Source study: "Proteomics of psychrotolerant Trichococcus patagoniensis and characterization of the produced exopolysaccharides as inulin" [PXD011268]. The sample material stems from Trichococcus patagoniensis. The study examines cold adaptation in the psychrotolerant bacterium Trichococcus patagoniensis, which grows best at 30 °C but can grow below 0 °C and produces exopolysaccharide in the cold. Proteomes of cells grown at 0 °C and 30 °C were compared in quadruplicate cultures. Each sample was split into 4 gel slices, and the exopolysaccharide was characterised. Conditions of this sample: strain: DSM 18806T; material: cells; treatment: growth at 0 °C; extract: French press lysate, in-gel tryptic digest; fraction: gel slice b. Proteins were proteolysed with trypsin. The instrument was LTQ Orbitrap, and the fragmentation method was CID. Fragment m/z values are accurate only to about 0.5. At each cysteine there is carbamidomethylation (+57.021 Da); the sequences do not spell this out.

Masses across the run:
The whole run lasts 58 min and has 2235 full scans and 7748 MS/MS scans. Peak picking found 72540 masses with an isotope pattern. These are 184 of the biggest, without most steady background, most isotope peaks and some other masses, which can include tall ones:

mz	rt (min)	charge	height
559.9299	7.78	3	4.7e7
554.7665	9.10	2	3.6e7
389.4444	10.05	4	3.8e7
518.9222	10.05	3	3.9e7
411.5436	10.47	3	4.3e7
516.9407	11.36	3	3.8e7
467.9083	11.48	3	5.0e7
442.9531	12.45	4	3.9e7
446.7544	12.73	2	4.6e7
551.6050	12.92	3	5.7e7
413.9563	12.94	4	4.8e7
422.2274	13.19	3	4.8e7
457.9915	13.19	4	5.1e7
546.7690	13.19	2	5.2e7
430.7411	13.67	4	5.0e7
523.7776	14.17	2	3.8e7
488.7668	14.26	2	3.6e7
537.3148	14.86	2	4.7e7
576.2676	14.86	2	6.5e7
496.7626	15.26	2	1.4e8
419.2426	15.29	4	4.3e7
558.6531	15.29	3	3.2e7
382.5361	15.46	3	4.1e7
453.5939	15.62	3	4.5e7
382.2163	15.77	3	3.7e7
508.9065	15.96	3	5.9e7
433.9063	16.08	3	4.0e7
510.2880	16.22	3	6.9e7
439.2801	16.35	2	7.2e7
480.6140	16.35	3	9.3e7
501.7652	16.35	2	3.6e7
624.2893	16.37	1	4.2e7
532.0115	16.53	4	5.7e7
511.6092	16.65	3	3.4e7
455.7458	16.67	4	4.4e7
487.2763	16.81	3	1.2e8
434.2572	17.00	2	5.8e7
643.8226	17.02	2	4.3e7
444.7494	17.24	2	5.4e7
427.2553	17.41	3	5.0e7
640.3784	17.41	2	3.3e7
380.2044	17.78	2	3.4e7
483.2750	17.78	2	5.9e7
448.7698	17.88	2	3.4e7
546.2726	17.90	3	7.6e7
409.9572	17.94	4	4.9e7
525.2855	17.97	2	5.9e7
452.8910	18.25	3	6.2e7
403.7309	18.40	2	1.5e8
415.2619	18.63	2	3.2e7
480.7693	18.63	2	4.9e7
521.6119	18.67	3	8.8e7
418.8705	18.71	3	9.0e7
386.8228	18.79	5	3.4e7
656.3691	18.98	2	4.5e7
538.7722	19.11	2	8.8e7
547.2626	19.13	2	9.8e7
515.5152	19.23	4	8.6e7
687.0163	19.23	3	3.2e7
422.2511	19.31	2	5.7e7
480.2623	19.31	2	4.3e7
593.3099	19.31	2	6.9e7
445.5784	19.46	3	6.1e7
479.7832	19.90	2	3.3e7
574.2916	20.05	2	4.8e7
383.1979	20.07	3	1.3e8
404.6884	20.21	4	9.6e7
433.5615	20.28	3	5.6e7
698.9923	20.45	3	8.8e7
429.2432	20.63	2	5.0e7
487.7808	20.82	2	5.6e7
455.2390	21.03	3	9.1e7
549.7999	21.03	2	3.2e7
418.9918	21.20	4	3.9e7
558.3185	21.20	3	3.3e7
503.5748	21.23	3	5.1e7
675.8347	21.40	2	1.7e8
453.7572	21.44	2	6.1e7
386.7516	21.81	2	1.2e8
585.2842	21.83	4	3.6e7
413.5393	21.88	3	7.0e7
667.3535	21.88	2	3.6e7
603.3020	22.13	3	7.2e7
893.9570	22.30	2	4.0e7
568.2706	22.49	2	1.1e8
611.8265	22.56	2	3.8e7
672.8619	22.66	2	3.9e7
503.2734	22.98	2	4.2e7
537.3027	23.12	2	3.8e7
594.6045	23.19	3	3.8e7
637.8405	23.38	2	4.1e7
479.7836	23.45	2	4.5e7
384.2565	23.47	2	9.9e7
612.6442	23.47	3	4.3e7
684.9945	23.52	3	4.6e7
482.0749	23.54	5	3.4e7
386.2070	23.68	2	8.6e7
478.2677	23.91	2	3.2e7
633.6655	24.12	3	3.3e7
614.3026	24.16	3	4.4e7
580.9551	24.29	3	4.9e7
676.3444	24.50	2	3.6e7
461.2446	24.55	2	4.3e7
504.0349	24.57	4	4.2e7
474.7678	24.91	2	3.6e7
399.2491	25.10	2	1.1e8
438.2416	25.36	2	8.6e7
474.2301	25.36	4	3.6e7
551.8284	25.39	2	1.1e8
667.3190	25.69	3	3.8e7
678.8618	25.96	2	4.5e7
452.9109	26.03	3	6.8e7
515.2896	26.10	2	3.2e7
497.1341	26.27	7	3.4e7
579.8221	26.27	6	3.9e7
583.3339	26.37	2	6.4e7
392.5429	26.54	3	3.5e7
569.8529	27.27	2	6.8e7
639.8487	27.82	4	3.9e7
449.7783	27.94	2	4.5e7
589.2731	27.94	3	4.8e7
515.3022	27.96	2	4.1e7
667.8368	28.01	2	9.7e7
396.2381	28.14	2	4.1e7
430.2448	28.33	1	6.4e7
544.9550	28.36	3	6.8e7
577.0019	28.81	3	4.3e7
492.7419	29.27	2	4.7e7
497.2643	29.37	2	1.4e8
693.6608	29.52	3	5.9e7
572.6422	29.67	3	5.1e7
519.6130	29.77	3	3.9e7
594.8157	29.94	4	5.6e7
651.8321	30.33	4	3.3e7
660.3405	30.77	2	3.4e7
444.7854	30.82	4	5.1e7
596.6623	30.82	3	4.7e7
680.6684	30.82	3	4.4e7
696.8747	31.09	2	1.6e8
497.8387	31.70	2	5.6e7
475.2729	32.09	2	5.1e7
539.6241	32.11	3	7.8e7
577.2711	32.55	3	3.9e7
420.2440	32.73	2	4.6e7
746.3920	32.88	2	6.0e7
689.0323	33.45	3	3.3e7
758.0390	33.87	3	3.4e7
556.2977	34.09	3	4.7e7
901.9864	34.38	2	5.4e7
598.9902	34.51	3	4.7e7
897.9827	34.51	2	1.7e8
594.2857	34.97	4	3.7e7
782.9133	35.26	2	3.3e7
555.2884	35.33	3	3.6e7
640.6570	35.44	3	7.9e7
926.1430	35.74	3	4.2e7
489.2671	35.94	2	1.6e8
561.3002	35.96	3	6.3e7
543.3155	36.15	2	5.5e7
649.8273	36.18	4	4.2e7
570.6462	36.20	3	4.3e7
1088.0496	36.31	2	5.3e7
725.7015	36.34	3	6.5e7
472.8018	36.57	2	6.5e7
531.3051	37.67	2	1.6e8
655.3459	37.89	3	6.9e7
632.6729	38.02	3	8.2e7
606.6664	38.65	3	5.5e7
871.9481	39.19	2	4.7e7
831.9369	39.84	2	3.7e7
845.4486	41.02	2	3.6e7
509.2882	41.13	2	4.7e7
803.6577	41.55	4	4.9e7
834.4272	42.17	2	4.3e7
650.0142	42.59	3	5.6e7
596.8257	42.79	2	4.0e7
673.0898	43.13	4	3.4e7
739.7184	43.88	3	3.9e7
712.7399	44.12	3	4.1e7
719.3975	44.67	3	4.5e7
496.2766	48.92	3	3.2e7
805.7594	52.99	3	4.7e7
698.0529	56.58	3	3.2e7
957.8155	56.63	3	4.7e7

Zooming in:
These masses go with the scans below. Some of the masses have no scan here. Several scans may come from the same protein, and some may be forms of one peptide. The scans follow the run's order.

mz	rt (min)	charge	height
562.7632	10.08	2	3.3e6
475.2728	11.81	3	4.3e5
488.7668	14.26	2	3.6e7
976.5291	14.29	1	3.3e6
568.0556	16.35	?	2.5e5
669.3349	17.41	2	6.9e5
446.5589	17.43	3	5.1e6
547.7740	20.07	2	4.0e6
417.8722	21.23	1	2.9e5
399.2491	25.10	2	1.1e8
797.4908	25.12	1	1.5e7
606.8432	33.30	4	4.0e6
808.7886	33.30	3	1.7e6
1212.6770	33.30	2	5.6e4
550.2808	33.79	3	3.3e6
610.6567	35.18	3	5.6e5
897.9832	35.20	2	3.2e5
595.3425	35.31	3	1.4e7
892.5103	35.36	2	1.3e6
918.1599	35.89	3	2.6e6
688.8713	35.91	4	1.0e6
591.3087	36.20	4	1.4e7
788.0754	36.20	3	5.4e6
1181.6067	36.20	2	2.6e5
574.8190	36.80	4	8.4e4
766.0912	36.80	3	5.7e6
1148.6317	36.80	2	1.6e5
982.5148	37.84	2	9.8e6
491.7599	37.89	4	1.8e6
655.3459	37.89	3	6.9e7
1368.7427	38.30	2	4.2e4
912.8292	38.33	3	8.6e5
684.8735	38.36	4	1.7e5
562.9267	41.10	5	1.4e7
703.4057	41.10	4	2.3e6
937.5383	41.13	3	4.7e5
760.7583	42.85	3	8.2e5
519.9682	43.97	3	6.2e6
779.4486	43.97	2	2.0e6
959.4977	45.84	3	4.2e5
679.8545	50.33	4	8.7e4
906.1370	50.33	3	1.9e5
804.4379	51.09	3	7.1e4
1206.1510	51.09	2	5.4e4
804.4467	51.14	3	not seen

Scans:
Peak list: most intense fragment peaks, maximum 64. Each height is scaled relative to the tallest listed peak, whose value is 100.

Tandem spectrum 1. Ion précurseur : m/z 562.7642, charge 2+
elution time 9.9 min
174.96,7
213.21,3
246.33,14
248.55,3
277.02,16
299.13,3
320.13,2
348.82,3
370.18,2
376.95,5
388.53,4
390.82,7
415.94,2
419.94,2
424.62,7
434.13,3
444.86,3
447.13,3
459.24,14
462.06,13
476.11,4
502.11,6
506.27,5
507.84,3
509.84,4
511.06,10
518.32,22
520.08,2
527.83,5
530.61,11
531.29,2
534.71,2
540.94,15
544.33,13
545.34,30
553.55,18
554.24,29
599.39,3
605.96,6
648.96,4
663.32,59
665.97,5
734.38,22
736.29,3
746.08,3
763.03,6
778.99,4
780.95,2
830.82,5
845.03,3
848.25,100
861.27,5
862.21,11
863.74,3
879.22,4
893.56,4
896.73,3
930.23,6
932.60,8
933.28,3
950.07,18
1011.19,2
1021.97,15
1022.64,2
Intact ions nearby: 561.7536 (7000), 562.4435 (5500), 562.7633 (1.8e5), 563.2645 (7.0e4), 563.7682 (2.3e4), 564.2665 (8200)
Assignments: y1 +R at 174.96, y4 +NVA at 459.24, y6 +GM(ox) at 663.32, y7 +A at 734.38, y8 +N at 848.25, y9 +M(diox) at 1011.19, b2 +LM(diox) at 277.02, b4 +NA at 462.06, b8 at 879.22, b9 +A at 950.07, b5-NH3 at 502.11, b8-H2O at 861.27, b8-NH3 at 862.21, b9-NH3 at 933.28, a4 at 434.13, precursor-H2O 2+ at 553.55
Interpretation: LM(diox)NAGM(ox)NVAR
Assignment confidence: very likely, 90%
From: Pyruvate kinase (C8U37_10753, A0A2T5ILI6)

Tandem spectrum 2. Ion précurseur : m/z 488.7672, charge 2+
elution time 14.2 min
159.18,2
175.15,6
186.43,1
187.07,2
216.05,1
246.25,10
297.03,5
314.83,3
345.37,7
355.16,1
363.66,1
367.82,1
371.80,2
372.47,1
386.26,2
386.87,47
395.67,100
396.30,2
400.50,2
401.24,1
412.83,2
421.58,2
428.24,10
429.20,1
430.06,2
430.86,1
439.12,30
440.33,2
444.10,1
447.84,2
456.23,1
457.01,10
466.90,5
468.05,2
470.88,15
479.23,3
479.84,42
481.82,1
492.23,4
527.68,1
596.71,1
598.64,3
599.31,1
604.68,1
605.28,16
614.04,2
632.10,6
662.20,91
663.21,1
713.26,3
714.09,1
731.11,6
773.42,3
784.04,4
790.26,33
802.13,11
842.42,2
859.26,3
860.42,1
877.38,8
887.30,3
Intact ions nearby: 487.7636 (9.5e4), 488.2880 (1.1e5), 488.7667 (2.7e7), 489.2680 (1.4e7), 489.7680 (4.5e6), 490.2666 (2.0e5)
Assignments: y1 +R at 175.15, y2 +A at 246.25, y3 +V at 345.37, y4 +M(ox) at 492.23, y5 +L at 605.28, y6 +G at 662.20, y7 +Q at 790.26, y7 2+ at 395.67, y8 +S at 877.38, y8 2+ at 439.12, b2 +VS at 187.07, b6 at 632.10, b7 +V at 731.11, b8 +A at 802.13, y7-NH3 at 773.42, y8-H2O at 859.26, b3-H2O at 297.03, b7-H2O at 713.26, precursor-H2O 2+ at 479.84, y6 isotope at 663.21, b7-H2O isotope at 714.09
Interpretation: VSQGLM(ox)VAR
Assignment confidence: near certain, 99%
From: Pyruvate kinase (C8U37_10753, A0A2T5ILI6)

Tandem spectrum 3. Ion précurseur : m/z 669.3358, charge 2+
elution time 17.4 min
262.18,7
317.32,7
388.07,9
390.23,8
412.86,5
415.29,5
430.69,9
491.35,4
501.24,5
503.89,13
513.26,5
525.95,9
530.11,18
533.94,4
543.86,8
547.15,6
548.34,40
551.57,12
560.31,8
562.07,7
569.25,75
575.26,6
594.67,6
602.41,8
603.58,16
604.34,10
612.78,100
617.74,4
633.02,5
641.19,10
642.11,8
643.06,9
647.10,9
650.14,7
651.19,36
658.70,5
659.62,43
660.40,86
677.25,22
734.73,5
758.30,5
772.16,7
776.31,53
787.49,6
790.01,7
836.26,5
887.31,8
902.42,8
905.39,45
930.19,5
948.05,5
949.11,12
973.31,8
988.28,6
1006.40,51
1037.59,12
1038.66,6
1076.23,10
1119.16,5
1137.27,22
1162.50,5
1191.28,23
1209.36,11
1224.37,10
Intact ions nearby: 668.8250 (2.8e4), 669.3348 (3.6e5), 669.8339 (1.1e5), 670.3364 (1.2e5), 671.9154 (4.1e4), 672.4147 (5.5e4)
Assignments: y2 +DK at 262.18, y3 +K at 390.23, y4 +T at 491.35, y5 +G at 548.34, y6 +E at 677.25, y7 +V at 776.31, y8 +E at 905.39, y9 +T at 1006.40, y9 2+ at 503.89, y10 +M at 1137.27, y10 2+ at 569.25, y11 +S at 1224.37, y11 2+ at 612.78, b5 at 562.07, b10 at 1076.23, b11 +D at 1191.28, y7-H2O at 758.30, y8-H2O at 887.31, y9-H2O at 988.28, y10-H2O 2+ at 560.31, b4-H2O at 415.29, b6-H2O at 643.06, b7-H2O at 772.16, b9-H2O at 930.19, precursor-H2O 2+ at 660.40
Interpretation: ISMTEVEGTKDK
Assignment confidence: near certain, 99%
From: Pyruvate kinase (C8U37_10753, A0A2T5ILI6)

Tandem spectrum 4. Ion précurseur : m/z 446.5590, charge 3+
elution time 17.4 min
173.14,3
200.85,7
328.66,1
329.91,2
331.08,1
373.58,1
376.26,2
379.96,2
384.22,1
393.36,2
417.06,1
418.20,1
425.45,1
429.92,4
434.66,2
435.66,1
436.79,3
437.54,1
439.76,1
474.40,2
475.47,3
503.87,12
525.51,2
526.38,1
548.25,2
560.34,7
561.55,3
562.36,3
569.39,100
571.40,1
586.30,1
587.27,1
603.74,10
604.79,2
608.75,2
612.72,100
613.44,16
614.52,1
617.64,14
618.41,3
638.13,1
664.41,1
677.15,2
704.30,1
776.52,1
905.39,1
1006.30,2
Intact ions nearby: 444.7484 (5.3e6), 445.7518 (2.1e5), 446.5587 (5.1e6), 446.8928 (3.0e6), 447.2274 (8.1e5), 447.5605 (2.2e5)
Same neutral mass as scan 3, at another charge and at about the same time. The peaks in common include scan 3's y5, y9 2+, y10 2+ and y11 2+.
Assignments: y5 at 548.25, y9 2+ at 503.87, y10 2+ +M at 569.39, y11 2+ +S at 612.72, b2 +IS at 200.85, y10-H2O 2+ at 560.34, y11-H2O 2+ at 603.74, a2 at 173.14
Interpretation: ISMTEVEGTKDK
Assignment confidence: near certain, 99%
From: Pyruvate kinase (C8U37_10753, A0A2T5ILI6)

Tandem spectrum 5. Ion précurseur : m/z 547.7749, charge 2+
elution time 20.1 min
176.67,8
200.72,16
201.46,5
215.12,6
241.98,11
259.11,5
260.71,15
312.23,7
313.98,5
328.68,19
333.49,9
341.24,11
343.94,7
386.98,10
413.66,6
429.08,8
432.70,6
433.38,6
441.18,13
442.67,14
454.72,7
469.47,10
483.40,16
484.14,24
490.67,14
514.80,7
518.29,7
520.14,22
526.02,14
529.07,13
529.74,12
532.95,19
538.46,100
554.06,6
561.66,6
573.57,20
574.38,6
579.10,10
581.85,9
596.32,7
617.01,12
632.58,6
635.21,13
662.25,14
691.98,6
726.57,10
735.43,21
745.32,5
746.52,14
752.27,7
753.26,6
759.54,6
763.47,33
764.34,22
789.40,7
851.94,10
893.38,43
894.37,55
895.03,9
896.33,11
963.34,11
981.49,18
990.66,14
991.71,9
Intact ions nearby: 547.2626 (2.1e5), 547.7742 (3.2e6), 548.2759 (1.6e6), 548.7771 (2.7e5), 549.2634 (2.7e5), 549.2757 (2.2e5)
Relative to scan 3, this peptide measures about 243.12 Da lighter. Shifted by that mass: scan 3's y8 to 662.25 (y6 here), y9 to 763.47 (y7 here), y10 to 894.37 (y8 here), y11 to 981.49 (y9 here).
Assignments: y6 at 662.25, y7 +T at 763.47, y8 +M at 894.37, y9 +S at 981.49, y7-H2O at 745.32, y9-H2O at 963.34, b3-H2O at 313.98, precursor-H2O 2+ at 538.46
Interpretation: ISMTEVEGTK
Assignment confidence: near certain, 98%
From: Pyruvate kinase (C8U37_10753, A0A2T5ILI6)

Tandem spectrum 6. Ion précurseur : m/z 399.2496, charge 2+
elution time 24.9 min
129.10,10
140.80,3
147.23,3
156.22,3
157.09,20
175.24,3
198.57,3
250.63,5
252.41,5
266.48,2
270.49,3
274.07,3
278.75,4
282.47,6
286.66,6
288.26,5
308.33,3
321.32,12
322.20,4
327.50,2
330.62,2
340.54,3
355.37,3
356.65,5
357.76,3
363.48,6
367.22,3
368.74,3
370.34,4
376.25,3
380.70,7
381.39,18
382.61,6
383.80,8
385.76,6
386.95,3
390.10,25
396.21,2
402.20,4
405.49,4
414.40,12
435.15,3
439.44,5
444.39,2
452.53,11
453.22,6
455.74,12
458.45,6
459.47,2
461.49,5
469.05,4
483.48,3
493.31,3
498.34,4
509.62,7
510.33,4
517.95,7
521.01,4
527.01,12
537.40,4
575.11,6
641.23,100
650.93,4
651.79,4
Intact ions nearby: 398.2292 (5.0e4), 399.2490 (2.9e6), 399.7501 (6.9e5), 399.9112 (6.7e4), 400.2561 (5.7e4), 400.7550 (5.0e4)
Assignments: y4 at 414.40, y5 +L at 527.01, y6 +N at 641.23, y6 2+ at 321.32, b2 +GV at 157.09, a2 or y1-H2O at 129.10, precursor-H2O 2+ at 390.10
Interpretation: GVNLPGIK
Assignment confidence: near certain, 99%
From: Pyruvate kinase (C8U37_10753, A0A2T5ILI6)

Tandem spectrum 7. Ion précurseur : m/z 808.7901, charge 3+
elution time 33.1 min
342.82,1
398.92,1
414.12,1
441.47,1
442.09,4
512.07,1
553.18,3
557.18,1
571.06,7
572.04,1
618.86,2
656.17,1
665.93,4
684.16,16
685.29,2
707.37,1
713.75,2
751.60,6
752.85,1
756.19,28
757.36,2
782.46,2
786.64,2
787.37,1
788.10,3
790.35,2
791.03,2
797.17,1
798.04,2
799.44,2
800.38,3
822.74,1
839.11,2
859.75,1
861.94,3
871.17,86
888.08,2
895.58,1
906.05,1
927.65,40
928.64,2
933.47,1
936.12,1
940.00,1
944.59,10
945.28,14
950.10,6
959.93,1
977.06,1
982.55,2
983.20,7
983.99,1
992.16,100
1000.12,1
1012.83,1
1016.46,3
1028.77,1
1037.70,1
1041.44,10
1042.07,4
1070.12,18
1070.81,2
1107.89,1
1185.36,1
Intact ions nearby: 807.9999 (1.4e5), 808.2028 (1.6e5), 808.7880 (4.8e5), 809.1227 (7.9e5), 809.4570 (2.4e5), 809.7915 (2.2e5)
Assignments: y15 2+ at 871.17, y16 2+ +I at 927.65, y17 2+ +E at 992.16, y18 2+ +V at 1041.44, y19 2+ +G at 1070.12, b5 at 442.09, b6 +E at 571.06, b7 +I at 684.16, y15-H2O 2+ at 861.94, b6-H2O at 553.18, b6 isotope at 572.04, b7 isotope at 685.29
Interpretation: GDLGVEIPTEEVPIAQKM(ox)LIKK
Assignment confidence: very likely, 90%
From: Pyruvate kinase (C8U37_10753, A0A2T5ILI6)

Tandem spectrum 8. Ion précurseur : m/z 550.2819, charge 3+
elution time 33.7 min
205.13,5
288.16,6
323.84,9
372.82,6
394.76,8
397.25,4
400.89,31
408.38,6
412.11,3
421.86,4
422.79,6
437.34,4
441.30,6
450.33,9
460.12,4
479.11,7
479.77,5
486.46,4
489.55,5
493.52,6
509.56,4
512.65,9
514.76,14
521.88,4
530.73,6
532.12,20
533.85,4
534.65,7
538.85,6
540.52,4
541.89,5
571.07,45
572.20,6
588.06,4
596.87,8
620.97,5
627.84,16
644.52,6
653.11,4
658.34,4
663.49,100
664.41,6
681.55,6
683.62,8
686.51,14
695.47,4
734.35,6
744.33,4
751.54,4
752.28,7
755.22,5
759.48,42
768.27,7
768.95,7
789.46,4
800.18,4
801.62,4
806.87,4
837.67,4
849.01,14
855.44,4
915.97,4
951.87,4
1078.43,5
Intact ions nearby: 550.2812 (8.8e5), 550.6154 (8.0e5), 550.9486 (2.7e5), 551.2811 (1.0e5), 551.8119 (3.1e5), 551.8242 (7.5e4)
Assignments: y5 at 571.07, y7 +TK at 800.18, y7 2+ at 400.89, y9 2+ +LD at 514.76, y11 2+ +IL at 627.84, y12 2+ +A at 663.49, b2 +M(diox)C at 323.84, b3 +A at 394.76, b5 +IL at 620.97, b7 +LD at 849.01, b9 +TK at 1078.43, y5 isotope at 572.20
Interpretation: M(diox)CAILLDTKGPEIR
Assignment confidence: very likely, 90%
From: Pyruvate kinase (C8U37_10753, A0A2T5ILI6)

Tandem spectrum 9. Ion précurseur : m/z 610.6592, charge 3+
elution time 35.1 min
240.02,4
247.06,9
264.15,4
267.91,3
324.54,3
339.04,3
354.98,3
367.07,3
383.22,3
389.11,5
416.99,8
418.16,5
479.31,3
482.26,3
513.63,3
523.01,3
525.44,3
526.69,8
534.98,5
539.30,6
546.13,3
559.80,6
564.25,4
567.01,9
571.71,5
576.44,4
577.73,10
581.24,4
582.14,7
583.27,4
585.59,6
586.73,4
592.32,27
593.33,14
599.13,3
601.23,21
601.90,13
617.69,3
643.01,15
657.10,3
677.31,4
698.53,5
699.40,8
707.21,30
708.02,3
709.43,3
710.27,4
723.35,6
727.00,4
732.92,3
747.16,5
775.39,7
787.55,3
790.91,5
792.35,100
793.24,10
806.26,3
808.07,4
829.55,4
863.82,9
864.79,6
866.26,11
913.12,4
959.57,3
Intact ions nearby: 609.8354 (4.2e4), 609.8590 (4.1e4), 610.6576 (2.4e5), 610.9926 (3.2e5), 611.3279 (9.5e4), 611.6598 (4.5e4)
Assignments: y7 at 829.55, y11 2+ at 643.01, y12 2+ +E at 707.21, y14 2+ +GI at 792.35, y15 2+ +F at 866.26, y15 3+ at 577.73, b2 +VF at 247.06, b11 2+ at 601.23, b11-H2O 2+ at 592.32
Interpretation: VFGIENPEDVTANLRR
Assignment confidence: very likely, 90%
From: DNA polymerase I (polA, A0A2T5IQV1)

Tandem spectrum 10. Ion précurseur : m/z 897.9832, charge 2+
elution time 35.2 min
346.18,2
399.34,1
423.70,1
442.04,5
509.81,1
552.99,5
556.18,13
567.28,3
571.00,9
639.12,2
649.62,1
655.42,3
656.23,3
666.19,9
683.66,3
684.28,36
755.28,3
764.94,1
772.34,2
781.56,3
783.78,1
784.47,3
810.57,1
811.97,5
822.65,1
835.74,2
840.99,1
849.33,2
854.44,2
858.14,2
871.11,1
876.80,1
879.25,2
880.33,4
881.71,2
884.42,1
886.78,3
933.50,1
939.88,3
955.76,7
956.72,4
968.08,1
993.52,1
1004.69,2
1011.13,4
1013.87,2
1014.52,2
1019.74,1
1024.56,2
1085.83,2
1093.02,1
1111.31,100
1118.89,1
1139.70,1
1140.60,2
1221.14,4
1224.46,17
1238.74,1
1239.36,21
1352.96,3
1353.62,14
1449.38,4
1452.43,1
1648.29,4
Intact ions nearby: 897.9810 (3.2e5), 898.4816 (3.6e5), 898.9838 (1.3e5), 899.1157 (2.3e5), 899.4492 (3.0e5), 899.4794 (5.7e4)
Compared with scan 7, this peptide measures about 629.40 Da lighter. Recurring here: that scan's b6 and b7. Shifted by that mass, divided by the ion's charge: that scan's y19 2+ to 755.28 (y14 2+ here).
Assignments: y5 at 556.18, y6 +V at 655.42, y7 +E at 784.47, y10 +PTE at 1111.31, y11 +I at 1224.46, y12 +E at 1353.62, y14 2+ +GV at 755.28, y15 2+ +L at 811.97, b6 at 571.00, b7 +I at 684.28, b10 +PTE at 1011.13, b12 +EV at 1239.36, b14 +PI at 1449.38, b6-H2O at 552.99, b7-H2O at 666.19
Interpretation: GDLGVEIPTEEVPIAQK
Assignment confidence: near certain, 99%
From: Pyruvate kinase (C8U37_10753, A0A2T5ILI6)

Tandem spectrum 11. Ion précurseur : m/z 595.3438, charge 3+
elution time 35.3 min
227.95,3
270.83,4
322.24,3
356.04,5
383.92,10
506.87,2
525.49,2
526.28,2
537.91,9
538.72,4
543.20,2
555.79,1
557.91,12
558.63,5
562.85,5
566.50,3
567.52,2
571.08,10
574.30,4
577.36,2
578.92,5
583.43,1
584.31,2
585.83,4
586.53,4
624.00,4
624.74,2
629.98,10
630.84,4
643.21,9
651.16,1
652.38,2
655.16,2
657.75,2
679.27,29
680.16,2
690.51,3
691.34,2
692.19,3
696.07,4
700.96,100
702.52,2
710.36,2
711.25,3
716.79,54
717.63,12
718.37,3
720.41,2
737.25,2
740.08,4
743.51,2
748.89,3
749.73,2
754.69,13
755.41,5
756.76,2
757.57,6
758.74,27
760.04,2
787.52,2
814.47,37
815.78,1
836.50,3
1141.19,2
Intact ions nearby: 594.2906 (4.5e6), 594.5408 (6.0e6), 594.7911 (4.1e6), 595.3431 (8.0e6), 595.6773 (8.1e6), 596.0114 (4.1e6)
Assignments: y6 at 643.21, y13 2+ at 700.96, y15 2+ +NL at 814.47, b3 +GVN at 270.83, b4 +L at 383.92, b6 +PG at 537.91, b11 2+ at 571.08, b15 2+ at 755.41, b6 isotope at 538.72
Interpretation: GVNLPGIKTNFPGLTQK
Assignment confidence: near certain, 99%
From: Pyruvate kinase (C8U37_10753, A0A2T5ILI6)

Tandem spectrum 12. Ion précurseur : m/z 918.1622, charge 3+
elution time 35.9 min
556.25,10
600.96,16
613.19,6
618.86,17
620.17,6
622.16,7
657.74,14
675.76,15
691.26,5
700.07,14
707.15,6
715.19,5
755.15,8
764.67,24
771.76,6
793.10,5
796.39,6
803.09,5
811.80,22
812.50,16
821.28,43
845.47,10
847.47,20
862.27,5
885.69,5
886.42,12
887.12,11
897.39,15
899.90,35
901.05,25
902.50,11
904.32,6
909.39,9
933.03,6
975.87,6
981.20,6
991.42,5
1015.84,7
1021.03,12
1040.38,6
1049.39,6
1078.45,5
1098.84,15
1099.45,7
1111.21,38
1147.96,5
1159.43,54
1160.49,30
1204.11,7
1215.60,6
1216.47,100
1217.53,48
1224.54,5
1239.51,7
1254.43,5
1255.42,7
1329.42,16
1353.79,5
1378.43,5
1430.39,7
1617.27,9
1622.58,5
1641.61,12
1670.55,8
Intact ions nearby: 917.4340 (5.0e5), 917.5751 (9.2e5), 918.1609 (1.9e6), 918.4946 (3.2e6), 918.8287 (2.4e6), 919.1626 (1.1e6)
Against scan 10, this peptide measures about 957.51 Da heavier. Recurring here: scan 10's y5, y10, y11, y12 and y15 2+. Moved by the same mass: scan 10's b7 to 1641.61 (b16 here).
Assignments: y5 at 556.25, y10 at 1111.21, y11 +I at 1224.54, y12 +E at 1353.79, y15 2+ +LGV at 811.80, b15 2+ at 764.67, b16 +I at 1641.61, b16 2+ at 821.28, b21 2+ at 1098.84, b23 2+ +PI at 1204.11, y15-H2O 2+ at 803.09, a12 at 1215.60
Interpretation: VSQGLM(ox)VARGDLGVEIPTEEVPIAQK
Assignment confidence: very likely, 90%
From: Pyruvate kinase (C8U37_10753, A0A2T5ILI6)

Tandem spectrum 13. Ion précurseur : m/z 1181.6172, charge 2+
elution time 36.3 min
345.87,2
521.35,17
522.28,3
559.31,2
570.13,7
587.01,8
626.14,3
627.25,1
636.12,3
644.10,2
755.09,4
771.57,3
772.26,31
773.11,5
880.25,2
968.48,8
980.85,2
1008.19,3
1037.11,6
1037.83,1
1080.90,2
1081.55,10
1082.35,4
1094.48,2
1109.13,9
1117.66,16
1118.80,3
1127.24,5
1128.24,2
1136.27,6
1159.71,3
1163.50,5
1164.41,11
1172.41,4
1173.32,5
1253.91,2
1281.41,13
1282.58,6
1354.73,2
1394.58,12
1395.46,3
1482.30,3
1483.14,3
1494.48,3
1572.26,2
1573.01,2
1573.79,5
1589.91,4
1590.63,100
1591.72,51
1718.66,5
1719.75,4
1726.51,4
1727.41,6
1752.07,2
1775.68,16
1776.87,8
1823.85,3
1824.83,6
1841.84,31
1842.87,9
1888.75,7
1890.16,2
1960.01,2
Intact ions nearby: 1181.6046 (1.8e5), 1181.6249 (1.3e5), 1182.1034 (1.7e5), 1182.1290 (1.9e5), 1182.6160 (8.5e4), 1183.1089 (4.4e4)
Assignments: y4 at 521.35, y5 +D at 636.12, y7 +ML at 880.25, y8 +Q at 1008.19, y11 +TAT at 1281.41, y12 +I at 1394.58, y14 +PV at 1590.63, y15 +K at 1718.66, y16 +G at 1775.68, y17 +L at 1888.75, y20 2+ +CNA at 1117.66, b5 at 587.01, b6 +G at 644.10, b7 +K at 772.26, b9 +PV at 968.48, b10 +I at 1081.55, b13 +TAT at 1354.73, b17 at 1841.84, y10-NH3 at 1163.50, b5-NH3 at 570.13, b6-H2O at 626.14, b7-NH3 at 755.09, b11-H2O at 1164.41, b17-H2O at 1823.85, b17-NH3 at 1824.83, precursor-H2O 2+ at 1172.41, y4 isotope at 522.28, b7 isotope at 773.11, b10 isotope at 1082.35, y11 isotope at 1282.58, y12 isotope at 1395.46, y14 isotope at 1591.72, y15 isotope at 1719.75, y16 isotope at 1776.87, b17 isotope at 1842.87
Interpretation: KCNALGKPVITATQMLDSMQR
Assignment confidence: near certain, 99%
From: Pyruvate kinase (C8U37_10753, A0A2T5ILI6)

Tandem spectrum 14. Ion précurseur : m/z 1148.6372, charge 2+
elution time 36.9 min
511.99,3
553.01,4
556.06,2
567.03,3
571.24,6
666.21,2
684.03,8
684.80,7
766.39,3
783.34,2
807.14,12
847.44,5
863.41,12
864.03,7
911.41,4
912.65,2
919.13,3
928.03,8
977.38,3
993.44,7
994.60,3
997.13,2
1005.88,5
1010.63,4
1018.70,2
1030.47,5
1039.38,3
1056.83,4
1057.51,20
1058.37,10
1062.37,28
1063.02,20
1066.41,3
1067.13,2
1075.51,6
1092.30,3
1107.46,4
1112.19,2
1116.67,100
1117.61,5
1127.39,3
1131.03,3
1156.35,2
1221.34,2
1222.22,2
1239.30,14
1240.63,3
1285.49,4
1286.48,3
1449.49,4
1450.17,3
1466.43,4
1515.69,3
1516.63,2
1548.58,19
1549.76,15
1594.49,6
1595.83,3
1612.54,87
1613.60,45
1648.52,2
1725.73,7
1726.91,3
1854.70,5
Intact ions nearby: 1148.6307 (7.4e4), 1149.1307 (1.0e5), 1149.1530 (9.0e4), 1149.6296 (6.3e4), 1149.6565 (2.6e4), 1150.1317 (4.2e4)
Compared with scan 7, this peptide measures about 128.09 Da lighter. The peaks in common include that scan's b6 and b7. Shifted by that mass, divided by the ion's charge: that scan's y15 2+ to 807.14 (y14 2+ here), y16 2+ to 863.41 (y15 2+ here), y17 2+ to 928.03 (y16 2+ here), y18 2+ to 977.38 (y17 2+ here), y19 2+ to 1005.88 (y18 2+ here).
Assignments: y7 at 847.44, y9 +PI at 1057.51, y10 +V at 1156.35, y11 +E at 1285.49, y13 +TE at 1515.69, y14 +P at 1612.54, y14 2+ at 807.14, y15 +I at 1725.73, y15 2+ at 863.41, y16 +E at 1854.70, y16 2+ at 928.03, y17 2+ +V at 977.38, y18 2+ +G at 1005.88, y19 2+ +L at 1062.37, b6 at 571.24, b7 +I at 684.03, b12 at 1239.30, b14 +PI at 1449.49, b16 +AQ at 1648.52, y9-H2O at 1039.38, b6-H2O at 553.01, b7-H2O at 666.21, b12-H2O at 1221.34, y9 isotope at 1058.37, y11 isotope at 1286.48, y13 isotope at 1516.63, y14 isotope at 1613.60, y15 isotope at 1726.91
Interpretation: GDLGVEIPTEEVPIAQKM(ox)LIK
Assignment confidence: near certain, 99%
From: Pyruvate kinase (C8U37_10753, A0A2T5ILI6)

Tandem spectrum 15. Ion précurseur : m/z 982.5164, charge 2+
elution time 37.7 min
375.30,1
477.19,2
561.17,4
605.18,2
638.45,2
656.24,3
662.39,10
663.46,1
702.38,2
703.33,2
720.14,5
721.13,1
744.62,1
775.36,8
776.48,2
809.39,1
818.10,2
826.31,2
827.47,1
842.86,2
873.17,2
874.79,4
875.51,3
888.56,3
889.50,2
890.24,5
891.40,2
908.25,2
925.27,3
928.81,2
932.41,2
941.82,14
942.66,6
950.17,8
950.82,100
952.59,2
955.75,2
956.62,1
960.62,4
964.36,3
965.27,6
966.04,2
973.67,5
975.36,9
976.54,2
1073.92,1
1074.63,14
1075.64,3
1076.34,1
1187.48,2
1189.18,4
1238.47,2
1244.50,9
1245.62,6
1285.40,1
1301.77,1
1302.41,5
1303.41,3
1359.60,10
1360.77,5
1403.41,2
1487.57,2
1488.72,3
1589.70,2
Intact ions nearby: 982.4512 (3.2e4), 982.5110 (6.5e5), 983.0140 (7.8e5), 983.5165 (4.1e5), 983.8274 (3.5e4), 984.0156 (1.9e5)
Assignments: y5 at 561.17, y6 +T at 662.39, y7 +I at 775.36, y8 +L at 888.56, y9 +S at 975.36, y10 +V at 1074.63, y12 +GI at 1244.50, y13 +D at 1359.60, y14 +K at 1487.57, y15 2+ +M(ox) at 818.10, y16 2+ +N at 874.79, b4 at 477.19, b6 +KD at 720.14, b8 +GI at 890.24, b10 +VS at 1076.34, b12 +LI at 1302.41, b15 +TGE at 1589.70, y6 isotope at 663.46, b6 isotope at 721.13, y7 isotope at 776.48, y8 isotope at 889.50, b8 isotope at 891.40, y9 isotope at 976.54, y10 isotope at 1075.64, y12 isotope at 1245.62, b12 isotope at 1303.41, y13 isotope at 1360.77
Interpretation: TNNM(ox)KDGIVSLITGETVR
Assignment confidence: near certain, 99%
From: Pyruvate kinase (C8U37_10753, A0A2T5ILI6)

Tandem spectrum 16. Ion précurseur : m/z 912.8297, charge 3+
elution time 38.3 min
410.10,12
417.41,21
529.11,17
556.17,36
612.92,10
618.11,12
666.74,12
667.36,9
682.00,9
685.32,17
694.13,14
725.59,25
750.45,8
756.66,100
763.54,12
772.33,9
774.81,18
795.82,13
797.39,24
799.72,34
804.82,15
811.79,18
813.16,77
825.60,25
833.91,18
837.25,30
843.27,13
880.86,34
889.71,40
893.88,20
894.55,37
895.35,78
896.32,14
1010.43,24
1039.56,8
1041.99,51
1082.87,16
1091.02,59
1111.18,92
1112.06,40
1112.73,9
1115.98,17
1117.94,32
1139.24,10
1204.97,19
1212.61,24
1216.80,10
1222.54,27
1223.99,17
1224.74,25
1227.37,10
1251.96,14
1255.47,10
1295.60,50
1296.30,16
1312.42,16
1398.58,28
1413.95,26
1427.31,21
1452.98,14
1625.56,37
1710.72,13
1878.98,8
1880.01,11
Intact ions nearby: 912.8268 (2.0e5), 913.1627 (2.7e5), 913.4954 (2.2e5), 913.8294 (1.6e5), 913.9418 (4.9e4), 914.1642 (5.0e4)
Against scan 12, the neutral mass is about 16.00 Da lighter. Shared peaks include scan 12's y5, y10, y11 and y15 2+. Shifted by that mass, divided by the ion's charge: that scan's b15 2+ to 756.66, b16 to 1625.56, b16 2+ to 813.16, b21 2+ to 1091.02.
Assignments: y5 at 556.17, y10 at 1111.18, y11 +I at 1224.74, y11 2+ at 612.92, y15 2+ at 811.79, b12 at 1227.37, b15 2+ +GVE at 756.66, b16 +I at 1625.56, b16 2+ at 813.16, b20 2+ at 1041.99, b21 2+ +V at 1091.02, b25 2+ at 1295.60, y8-H2O at 895.35, b24-H2O 2+ at 1222.54, b16-NH3 2+ or b16-H2O 2+ at 804.82, y8-H2O isotope at 896.32, y10 isotope at 1112.06
Interpretation: VSQGLMVARGDLGVEIPTEEVPIAQK
Assignment confidence: very likely, 90%
From: Pyruvate kinase (C8U37_10753, A0A2T5ILI6)

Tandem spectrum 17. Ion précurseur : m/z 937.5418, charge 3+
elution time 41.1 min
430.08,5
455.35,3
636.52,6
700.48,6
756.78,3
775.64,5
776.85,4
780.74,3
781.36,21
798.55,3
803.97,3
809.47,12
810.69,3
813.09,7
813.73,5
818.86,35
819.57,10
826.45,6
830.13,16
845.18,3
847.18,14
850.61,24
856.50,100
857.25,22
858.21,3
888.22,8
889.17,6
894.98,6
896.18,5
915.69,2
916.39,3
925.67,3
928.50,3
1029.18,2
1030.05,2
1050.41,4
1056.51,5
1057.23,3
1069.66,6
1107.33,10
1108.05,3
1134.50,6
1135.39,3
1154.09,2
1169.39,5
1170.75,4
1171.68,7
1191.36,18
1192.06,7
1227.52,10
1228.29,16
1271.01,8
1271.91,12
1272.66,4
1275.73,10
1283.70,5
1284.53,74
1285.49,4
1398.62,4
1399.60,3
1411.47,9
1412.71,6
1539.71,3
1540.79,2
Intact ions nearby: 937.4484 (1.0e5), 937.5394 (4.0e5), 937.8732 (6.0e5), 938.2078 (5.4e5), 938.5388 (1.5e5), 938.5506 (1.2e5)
Assignments: y11 at 1271.91, y11 2+ at 636.52, y21 2+ at 1191.36, b4 at 430.08, b8 at 826.45, b10 +TE at 1056.51, b20 2+ at 1107.33, b21 3+ +Q at 781.36, b22 2+ +I at 1227.52, b22 3+ at 818.86, b23 2+ +I at 1284.53, b23 3+ at 856.50, b8-NH3 at 809.47, b15-H2O 2+ at 830.13
Interpretation: RASDVLAITEILEKHNATHIQIIPK
Assignment confidence: near certain, 99%
From: Pyruvate kinase (C8U37_10753, A0A2T5ILI6)

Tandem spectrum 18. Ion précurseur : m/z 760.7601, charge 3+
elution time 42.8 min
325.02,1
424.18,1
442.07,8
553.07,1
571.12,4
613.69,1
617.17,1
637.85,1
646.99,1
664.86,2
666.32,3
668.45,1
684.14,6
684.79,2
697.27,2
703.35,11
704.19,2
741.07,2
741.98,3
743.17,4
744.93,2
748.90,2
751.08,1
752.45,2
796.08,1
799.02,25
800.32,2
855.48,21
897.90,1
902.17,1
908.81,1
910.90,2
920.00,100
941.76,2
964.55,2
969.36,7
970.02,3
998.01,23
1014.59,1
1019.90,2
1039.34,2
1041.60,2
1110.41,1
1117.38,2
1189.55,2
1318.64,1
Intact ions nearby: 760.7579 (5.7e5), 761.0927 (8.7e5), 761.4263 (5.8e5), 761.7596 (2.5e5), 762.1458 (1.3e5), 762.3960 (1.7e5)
Compared with scan 14, the neutral mass is about 16.00 Da lighter. Shared peaks include scan 14's b6 and b7. Moved by the same mass, divided by the ion's charge: scan 14's y14 2+ to 799.02, y15 2+ to 855.48, y16 2+ to 920.00, y17 2+ to 969.36, y18 2+ to 998.01.
Assignments: y14 2+ at 799.02, y15 2+ +I at 855.48, y16 2+ +E at 920.00, y17 2+ +V at 969.36, y18 2+ +G at 998.01, y19 3+ +L at 703.35, b5 at 442.07, b6 +E at 571.12, b7 +I at 684.14, b7-H2O at 666.32
Interpretation: GDLGVEIPTEEVPIAQKMLIK
Assignment confidence: very likely, 90%
From: Pyruvate kinase (C8U37_10753, A0A2T5ILI6)

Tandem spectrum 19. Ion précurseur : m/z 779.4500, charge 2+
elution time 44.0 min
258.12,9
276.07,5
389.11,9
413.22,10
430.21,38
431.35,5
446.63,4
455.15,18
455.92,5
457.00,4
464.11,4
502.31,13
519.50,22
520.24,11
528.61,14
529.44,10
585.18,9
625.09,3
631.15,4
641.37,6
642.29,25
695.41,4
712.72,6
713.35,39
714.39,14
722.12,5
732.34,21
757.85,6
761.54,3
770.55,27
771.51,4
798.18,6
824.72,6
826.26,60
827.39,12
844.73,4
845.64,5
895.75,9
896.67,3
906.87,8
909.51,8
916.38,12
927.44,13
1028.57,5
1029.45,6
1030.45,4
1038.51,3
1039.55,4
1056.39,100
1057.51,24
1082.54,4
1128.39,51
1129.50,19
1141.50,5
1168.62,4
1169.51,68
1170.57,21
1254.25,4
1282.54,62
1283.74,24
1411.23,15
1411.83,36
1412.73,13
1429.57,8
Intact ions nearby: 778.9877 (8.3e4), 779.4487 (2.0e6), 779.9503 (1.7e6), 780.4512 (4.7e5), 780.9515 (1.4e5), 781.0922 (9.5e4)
Compared with scan 17, this peptide measures about 1252.72 Da lighter. The peaks in common include that scan's b4, b8 and b10.
Assignments: y2 +EK at 276.07, y3 +L at 389.11, y4 +I at 502.31, y5 +E at 631.15, y6 +T at 732.34, y8 +AI at 916.38, y9 +L at 1029.45, y10 +V at 1128.39, b4 at 430.21, b6 +VL at 642.29, b7 +A at 713.35, b8 +I at 826.26, b9 +T at 927.44, b10 +E at 1056.39, b10 2+ at 528.61, b11 +I at 1169.51, b11 2+ at 585.18, b12 +L at 1282.54, b13 +E at 1411.83, y2-H2O at 258.12, b4-NH3 at 413.22, b6-NH3 at 625.09, b7-H2O at 695.41, b9-H2O at 909.51, b10-H2O at 1038.51, b10-NH3 at 1039.55, a10 at 1028.57, a11 at 1141.50, precursor-H2O 2+ at 770.55, b4 isotope at 431.35, b7 isotope at 714.39, b8 isotope at 827.39, y9 isotope at 1030.45, b10 isotope at 1057.51, y10 isotope at 1129.50, b11 isotope at 1170.57, b12 isotope at 1283.74, b13 isotope at 1412.73
Interpretation: RASDVLAITEILEK
Assignment confidence: near certain, 99%
From: Pyruvate kinase (C8U37_10753, A0A2T5ILI6)

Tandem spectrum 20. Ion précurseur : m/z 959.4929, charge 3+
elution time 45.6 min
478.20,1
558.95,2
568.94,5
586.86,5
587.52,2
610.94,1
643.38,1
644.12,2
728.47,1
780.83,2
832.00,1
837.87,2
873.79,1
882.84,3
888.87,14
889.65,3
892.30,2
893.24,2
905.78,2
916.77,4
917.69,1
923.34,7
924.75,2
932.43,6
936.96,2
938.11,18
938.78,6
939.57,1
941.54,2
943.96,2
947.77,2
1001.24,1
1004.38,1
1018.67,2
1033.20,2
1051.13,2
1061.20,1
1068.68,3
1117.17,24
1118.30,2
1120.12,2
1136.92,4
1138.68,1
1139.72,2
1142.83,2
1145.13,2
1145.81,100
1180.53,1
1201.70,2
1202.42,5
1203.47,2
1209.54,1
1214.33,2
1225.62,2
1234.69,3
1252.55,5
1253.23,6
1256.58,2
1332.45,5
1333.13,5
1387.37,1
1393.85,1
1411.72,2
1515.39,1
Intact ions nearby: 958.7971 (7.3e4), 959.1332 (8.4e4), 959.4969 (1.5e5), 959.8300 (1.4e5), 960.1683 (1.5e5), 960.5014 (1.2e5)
Assignments: y20 2+ at 1068.68, y21 2+ +P at 1117.17, y22 2+ +G at 1145.81, y24 2+ +TI at 1252.55, y25 3+ +C at 888.87, b17 2+ at 893.24
Interpretation: IVCTIGPASESVETLVKLMNAGM(ox)NVAR
Assignment confidence: toss-up, 50%
Next best: IVCTIGPASESVETLVKLM(ox)NAGMNVAR [toss-up, 40%]
Too few site-determining ions to place the modification firmly.
From: Pyruvate kinase (C8U37_10753, A0A2T5ILI6)

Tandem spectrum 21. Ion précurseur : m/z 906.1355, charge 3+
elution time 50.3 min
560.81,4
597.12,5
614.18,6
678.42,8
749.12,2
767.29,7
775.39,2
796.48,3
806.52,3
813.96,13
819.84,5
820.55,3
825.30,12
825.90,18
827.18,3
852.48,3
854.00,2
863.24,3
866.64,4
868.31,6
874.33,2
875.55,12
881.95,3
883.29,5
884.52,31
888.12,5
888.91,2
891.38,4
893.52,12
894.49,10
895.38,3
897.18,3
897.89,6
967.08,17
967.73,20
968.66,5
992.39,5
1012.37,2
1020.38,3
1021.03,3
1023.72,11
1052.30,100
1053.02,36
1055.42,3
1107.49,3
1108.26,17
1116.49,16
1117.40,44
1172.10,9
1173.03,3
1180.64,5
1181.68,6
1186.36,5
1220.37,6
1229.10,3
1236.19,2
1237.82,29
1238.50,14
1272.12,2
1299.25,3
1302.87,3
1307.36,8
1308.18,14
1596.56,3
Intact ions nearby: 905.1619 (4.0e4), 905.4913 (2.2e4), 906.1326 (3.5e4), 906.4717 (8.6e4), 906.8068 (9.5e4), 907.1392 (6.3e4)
Assignments: y6 at 678.42, y7 +Q at 806.52, y8 +S at 893.52, y15 2+ at 852.48, y17 2+ +DN at 967.08, y18 2+ +L at 1023.72, y19 2+ +G at 1052.30, y20 2+ +E at 1116.49, y21 2+ +Q at 1180.64, y22 2+ +N at 1237.82, y22 3+ at 825.90, b5 at 614.18, b22 2+ at 1236.19, y8-H2O at 875.55, y21-NH3 2+ or y21-H2O 2+ at 1172.10
Interpretation: IENQEGLDNIDEILKVSQGLM(diox)VAR
Assignment confidence: very likely, 85%
Next best: anything else [long shot, 15%]
From: Pyruvate kinase (C8U37_10753, A0A2T5ILI6)

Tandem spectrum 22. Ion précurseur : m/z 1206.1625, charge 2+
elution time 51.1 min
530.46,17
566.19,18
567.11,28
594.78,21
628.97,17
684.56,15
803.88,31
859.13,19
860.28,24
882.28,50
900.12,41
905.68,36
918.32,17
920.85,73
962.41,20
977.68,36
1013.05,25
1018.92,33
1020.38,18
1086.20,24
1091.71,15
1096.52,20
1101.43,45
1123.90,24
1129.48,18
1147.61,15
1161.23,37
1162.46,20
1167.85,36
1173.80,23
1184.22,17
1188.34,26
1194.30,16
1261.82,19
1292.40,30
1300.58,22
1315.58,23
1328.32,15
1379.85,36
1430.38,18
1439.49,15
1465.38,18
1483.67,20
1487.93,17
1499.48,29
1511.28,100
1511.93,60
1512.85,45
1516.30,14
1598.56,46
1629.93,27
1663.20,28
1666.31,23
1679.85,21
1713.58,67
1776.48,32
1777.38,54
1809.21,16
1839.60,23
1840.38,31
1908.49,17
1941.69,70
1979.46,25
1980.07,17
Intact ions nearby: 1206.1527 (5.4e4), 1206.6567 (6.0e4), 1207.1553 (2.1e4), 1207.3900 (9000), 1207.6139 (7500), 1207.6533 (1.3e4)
Assignments: y8 at 860.28, y10 +QL at 1101.43, y12 +TL at 1315.58, y15 +SPV at 1598.56, y16 +D at 1713.58, y18 +DL at 1941.69, b9 at 900.12, b11 +PV at 1096.52, y18-H2O 2+ at 962.41, b6-H2O at 567.11, b9-H2O at 882.28, b13-H2O at 1292.40
Interpretation: ALATIDLDSPVTLQLDELAVEGK
Assignment confidence: very likely, 90%
From: DNA polymerase I (polA, A0A2T5IQV1)

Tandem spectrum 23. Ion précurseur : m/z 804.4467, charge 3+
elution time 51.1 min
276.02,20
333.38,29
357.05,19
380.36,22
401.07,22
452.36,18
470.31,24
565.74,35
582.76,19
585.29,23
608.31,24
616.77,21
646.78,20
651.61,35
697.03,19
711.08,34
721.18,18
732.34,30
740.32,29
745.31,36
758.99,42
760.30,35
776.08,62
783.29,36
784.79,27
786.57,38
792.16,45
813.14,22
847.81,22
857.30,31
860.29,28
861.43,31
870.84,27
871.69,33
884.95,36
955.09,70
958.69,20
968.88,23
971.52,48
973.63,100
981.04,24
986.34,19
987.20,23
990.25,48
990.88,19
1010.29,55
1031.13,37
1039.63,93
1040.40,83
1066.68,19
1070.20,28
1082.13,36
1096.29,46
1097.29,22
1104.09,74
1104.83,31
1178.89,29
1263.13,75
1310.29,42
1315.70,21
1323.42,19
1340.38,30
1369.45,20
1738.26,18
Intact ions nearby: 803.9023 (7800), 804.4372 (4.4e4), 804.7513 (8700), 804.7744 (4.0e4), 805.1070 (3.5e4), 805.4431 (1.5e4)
Same neutral mass as scan 22, in a different charge state and at about the same time. Shared peaks include scan 22's b11, y8 and y12.
Assignments: y7 at 745.31, y8 +D at 860.29, y9 +L at 973.63, y11 2+ +LQ at 608.31, y12 +T at 1315.70, y16 2+ at 857.30, y18 2+ +DL at 971.52, b4 at 357.05, b5 +I at 470.31, b6 +D at 585.29, b8 +LD at 813.14, b11 +SPV at 1096.29, b15 2+ at 776.08, b18 2+ +DEL at 955.09, b19 2+ +A at 990.25, b21 2+ +VE at 1104.83, b13-H2O 2+ at 646.78, b14-H2O 2+ at 711.08, b20-H2O 2+ at 1031.13, b11 isotope at 1097.29
Interpretation: ALATIDLDSPVTLQLDELAVEGK
Assignment confidence: very likely, 90%
From: DNA polymerase I (polA, A0A2T5IQV1)

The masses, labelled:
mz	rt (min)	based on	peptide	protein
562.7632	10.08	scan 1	LM(diox)NAGM(ox)NVAR	Pyruvate kinase (A0A2T5ILI6)
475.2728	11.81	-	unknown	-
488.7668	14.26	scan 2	VSQGLM(ox)VAR	Pyruvate kinase (A0A2T5ILI6)
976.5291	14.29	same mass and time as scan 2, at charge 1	VSQGLM(ox)VAR	Pyruvate kinase (A0A2T5ILI6)
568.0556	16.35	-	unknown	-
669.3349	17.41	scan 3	ISMTEVEGTKDK	Pyruvate kinase (A0A2T5ILI6)
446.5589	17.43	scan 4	ISMTEVEGTKDK	Pyruvate kinase (A0A2T5ILI6)
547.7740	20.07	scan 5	ISMTEVEGTK	Pyruvate kinase (A0A2T5ILI6)
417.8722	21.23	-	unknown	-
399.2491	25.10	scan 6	GVNLPGIK	Pyruvate kinase (A0A2T5ILI6)
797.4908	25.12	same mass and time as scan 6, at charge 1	GVNLPGIK	Pyruvate kinase (A0A2T5ILI6)
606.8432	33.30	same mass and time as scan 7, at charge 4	GDLGVEIPTEEVPIAQKM(ox)LIKK	Pyruvate kinase (A0A2T5ILI6)
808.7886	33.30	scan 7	GDLGVEIPTEEVPIAQKM(ox)LIKK	Pyruvate kinase (A0A2T5ILI6)
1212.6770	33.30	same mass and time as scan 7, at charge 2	GDLGVEIPTEEVPIAQKM(ox)LIKK	Pyruvate kinase (A0A2T5ILI6)
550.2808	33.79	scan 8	M(diox)CAILLDTKGPEIR	Pyruvate kinase (A0A2T5ILI6)
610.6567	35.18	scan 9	VFGIENPEDVTANLRR	polA
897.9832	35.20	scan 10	GDLGVEIPTEEVPIAQK	Pyruvate kinase (A0A2T5ILI6)
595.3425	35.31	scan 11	GVNLPGIKTNFPGLTQK	Pyruvate kinase (A0A2T5ILI6)
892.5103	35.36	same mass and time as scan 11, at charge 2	GVNLPGIKTNFPGLTQK	Pyruvate kinase (A0A2T5ILI6)
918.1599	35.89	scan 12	VSQGLM(ox)VARGDLGVEIPTEEVPIAQK	Pyruvate kinase (A0A2T5ILI6)
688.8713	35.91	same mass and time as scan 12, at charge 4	VSQGLM(ox)VARGDLGVEIPTEEVPIAQK	Pyruvate kinase (A0A2T5ILI6)
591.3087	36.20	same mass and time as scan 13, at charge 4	KCNALGKPVITATQMLDSMQR	Pyruvate kinase (A0A2T5ILI6)
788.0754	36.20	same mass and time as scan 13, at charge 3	KCNALGKPVITATQMLDSMQR	Pyruvate kinase (A0A2T5ILI6)
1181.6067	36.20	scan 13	KCNALGKPVITATQMLDSMQR	Pyruvate kinase (A0A2T5ILI6)
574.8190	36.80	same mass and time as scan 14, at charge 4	GDLGVEIPTEEVPIAQKM(ox)LIK	Pyruvate kinase (A0A2T5ILI6)
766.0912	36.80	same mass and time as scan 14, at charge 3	GDLGVEIPTEEVPIAQKM(ox)LIK	Pyruvate kinase (A0A2T5ILI6)
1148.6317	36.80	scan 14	GDLGVEIPTEEVPIAQKM(ox)LIK	Pyruvate kinase (A0A2T5ILI6)
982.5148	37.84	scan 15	TNNM(ox)KDGIVSLITGETVR	Pyruvate kinase (A0A2T5ILI6)
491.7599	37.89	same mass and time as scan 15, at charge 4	TNNM(ox)KDGIVSLITGETVR	Pyruvate kinase (A0A2T5ILI6)
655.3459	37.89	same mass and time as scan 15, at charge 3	TNNM(ox)KDGIVSLITGETVR	Pyruvate kinase (A0A2T5ILI6)
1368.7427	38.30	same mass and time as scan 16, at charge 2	VSQGLMVARGDLGVEIPTEEVPIAQK	Pyruvate kinase (A0A2T5ILI6)
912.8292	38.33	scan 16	VSQGLMVARGDLGVEIPTEEVPIAQK	Pyruvate kinase (A0A2T5ILI6)
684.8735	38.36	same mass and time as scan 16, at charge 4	VSQGLMVARGDLGVEIPTEEVPIAQK	Pyruvate kinase (A0A2T5ILI6)
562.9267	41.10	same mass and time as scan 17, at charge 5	RASDVLAITEILEKHNATHIQIIPK	Pyruvate kinase (A0A2T5ILI6)
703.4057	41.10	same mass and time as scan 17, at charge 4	RASDVLAITEILEKHNATHIQIIPK	Pyruvate kinase (A0A2T5ILI6)
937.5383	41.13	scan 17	RASDVLAITEILEKHNATHIQIIPK	Pyruvate kinase (A0A2T5ILI6)
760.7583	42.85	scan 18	GDLGVEIPTEEVPIAQKMLIK	Pyruvate kinase (A0A2T5ILI6)
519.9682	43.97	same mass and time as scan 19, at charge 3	RASDVLAITEILEK	Pyruvate kinase (A0A2T5ILI6)
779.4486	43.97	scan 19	RASDVLAITEILEK	Pyruvate kinase (A0A2T5ILI6)
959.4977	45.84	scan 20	IVCTIGPASESVETLVKLMNAGM(ox)NVAR (site uncertain)	Pyruvate kinase (A0A2T5ILI6)
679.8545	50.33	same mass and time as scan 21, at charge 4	IENQEGLDNIDEILKVSQGLM(diox)VAR	Pyruvate kinase (A0A2T5ILI6)
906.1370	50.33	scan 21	IENQEGLDNIDEILKVSQGLM(diox)VAR	Pyruvate kinase (A0A2T5ILI6)
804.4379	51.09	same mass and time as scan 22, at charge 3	ALATIDLDSPVTLQLDELAVEGK	polA
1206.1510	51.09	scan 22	ALATIDLDSPVTLQLDELAVEGK	polA
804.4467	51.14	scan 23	ALATIDLDSPVTLQLDELAVEGK	polA

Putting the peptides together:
- Scans 1, 2, 3, 4, 5, 6, 7, 8, 10, 11, 12, 13, 14, 15, 16, 17, 18, 19, 20 and 21: 17 peptides of Pyruvate kinase (C8U37_10753, A0A2T5ILI6). These scans cover residues 6-32, 60-103, 157-173 and 196-286 of its 585 residues.
- Scans 9, 22 and 23: 2 peptides of DNA polymerase I (polA, A0A2T5IQV1). These scans cover residues 248-270 and 695-710 of its 883 residues.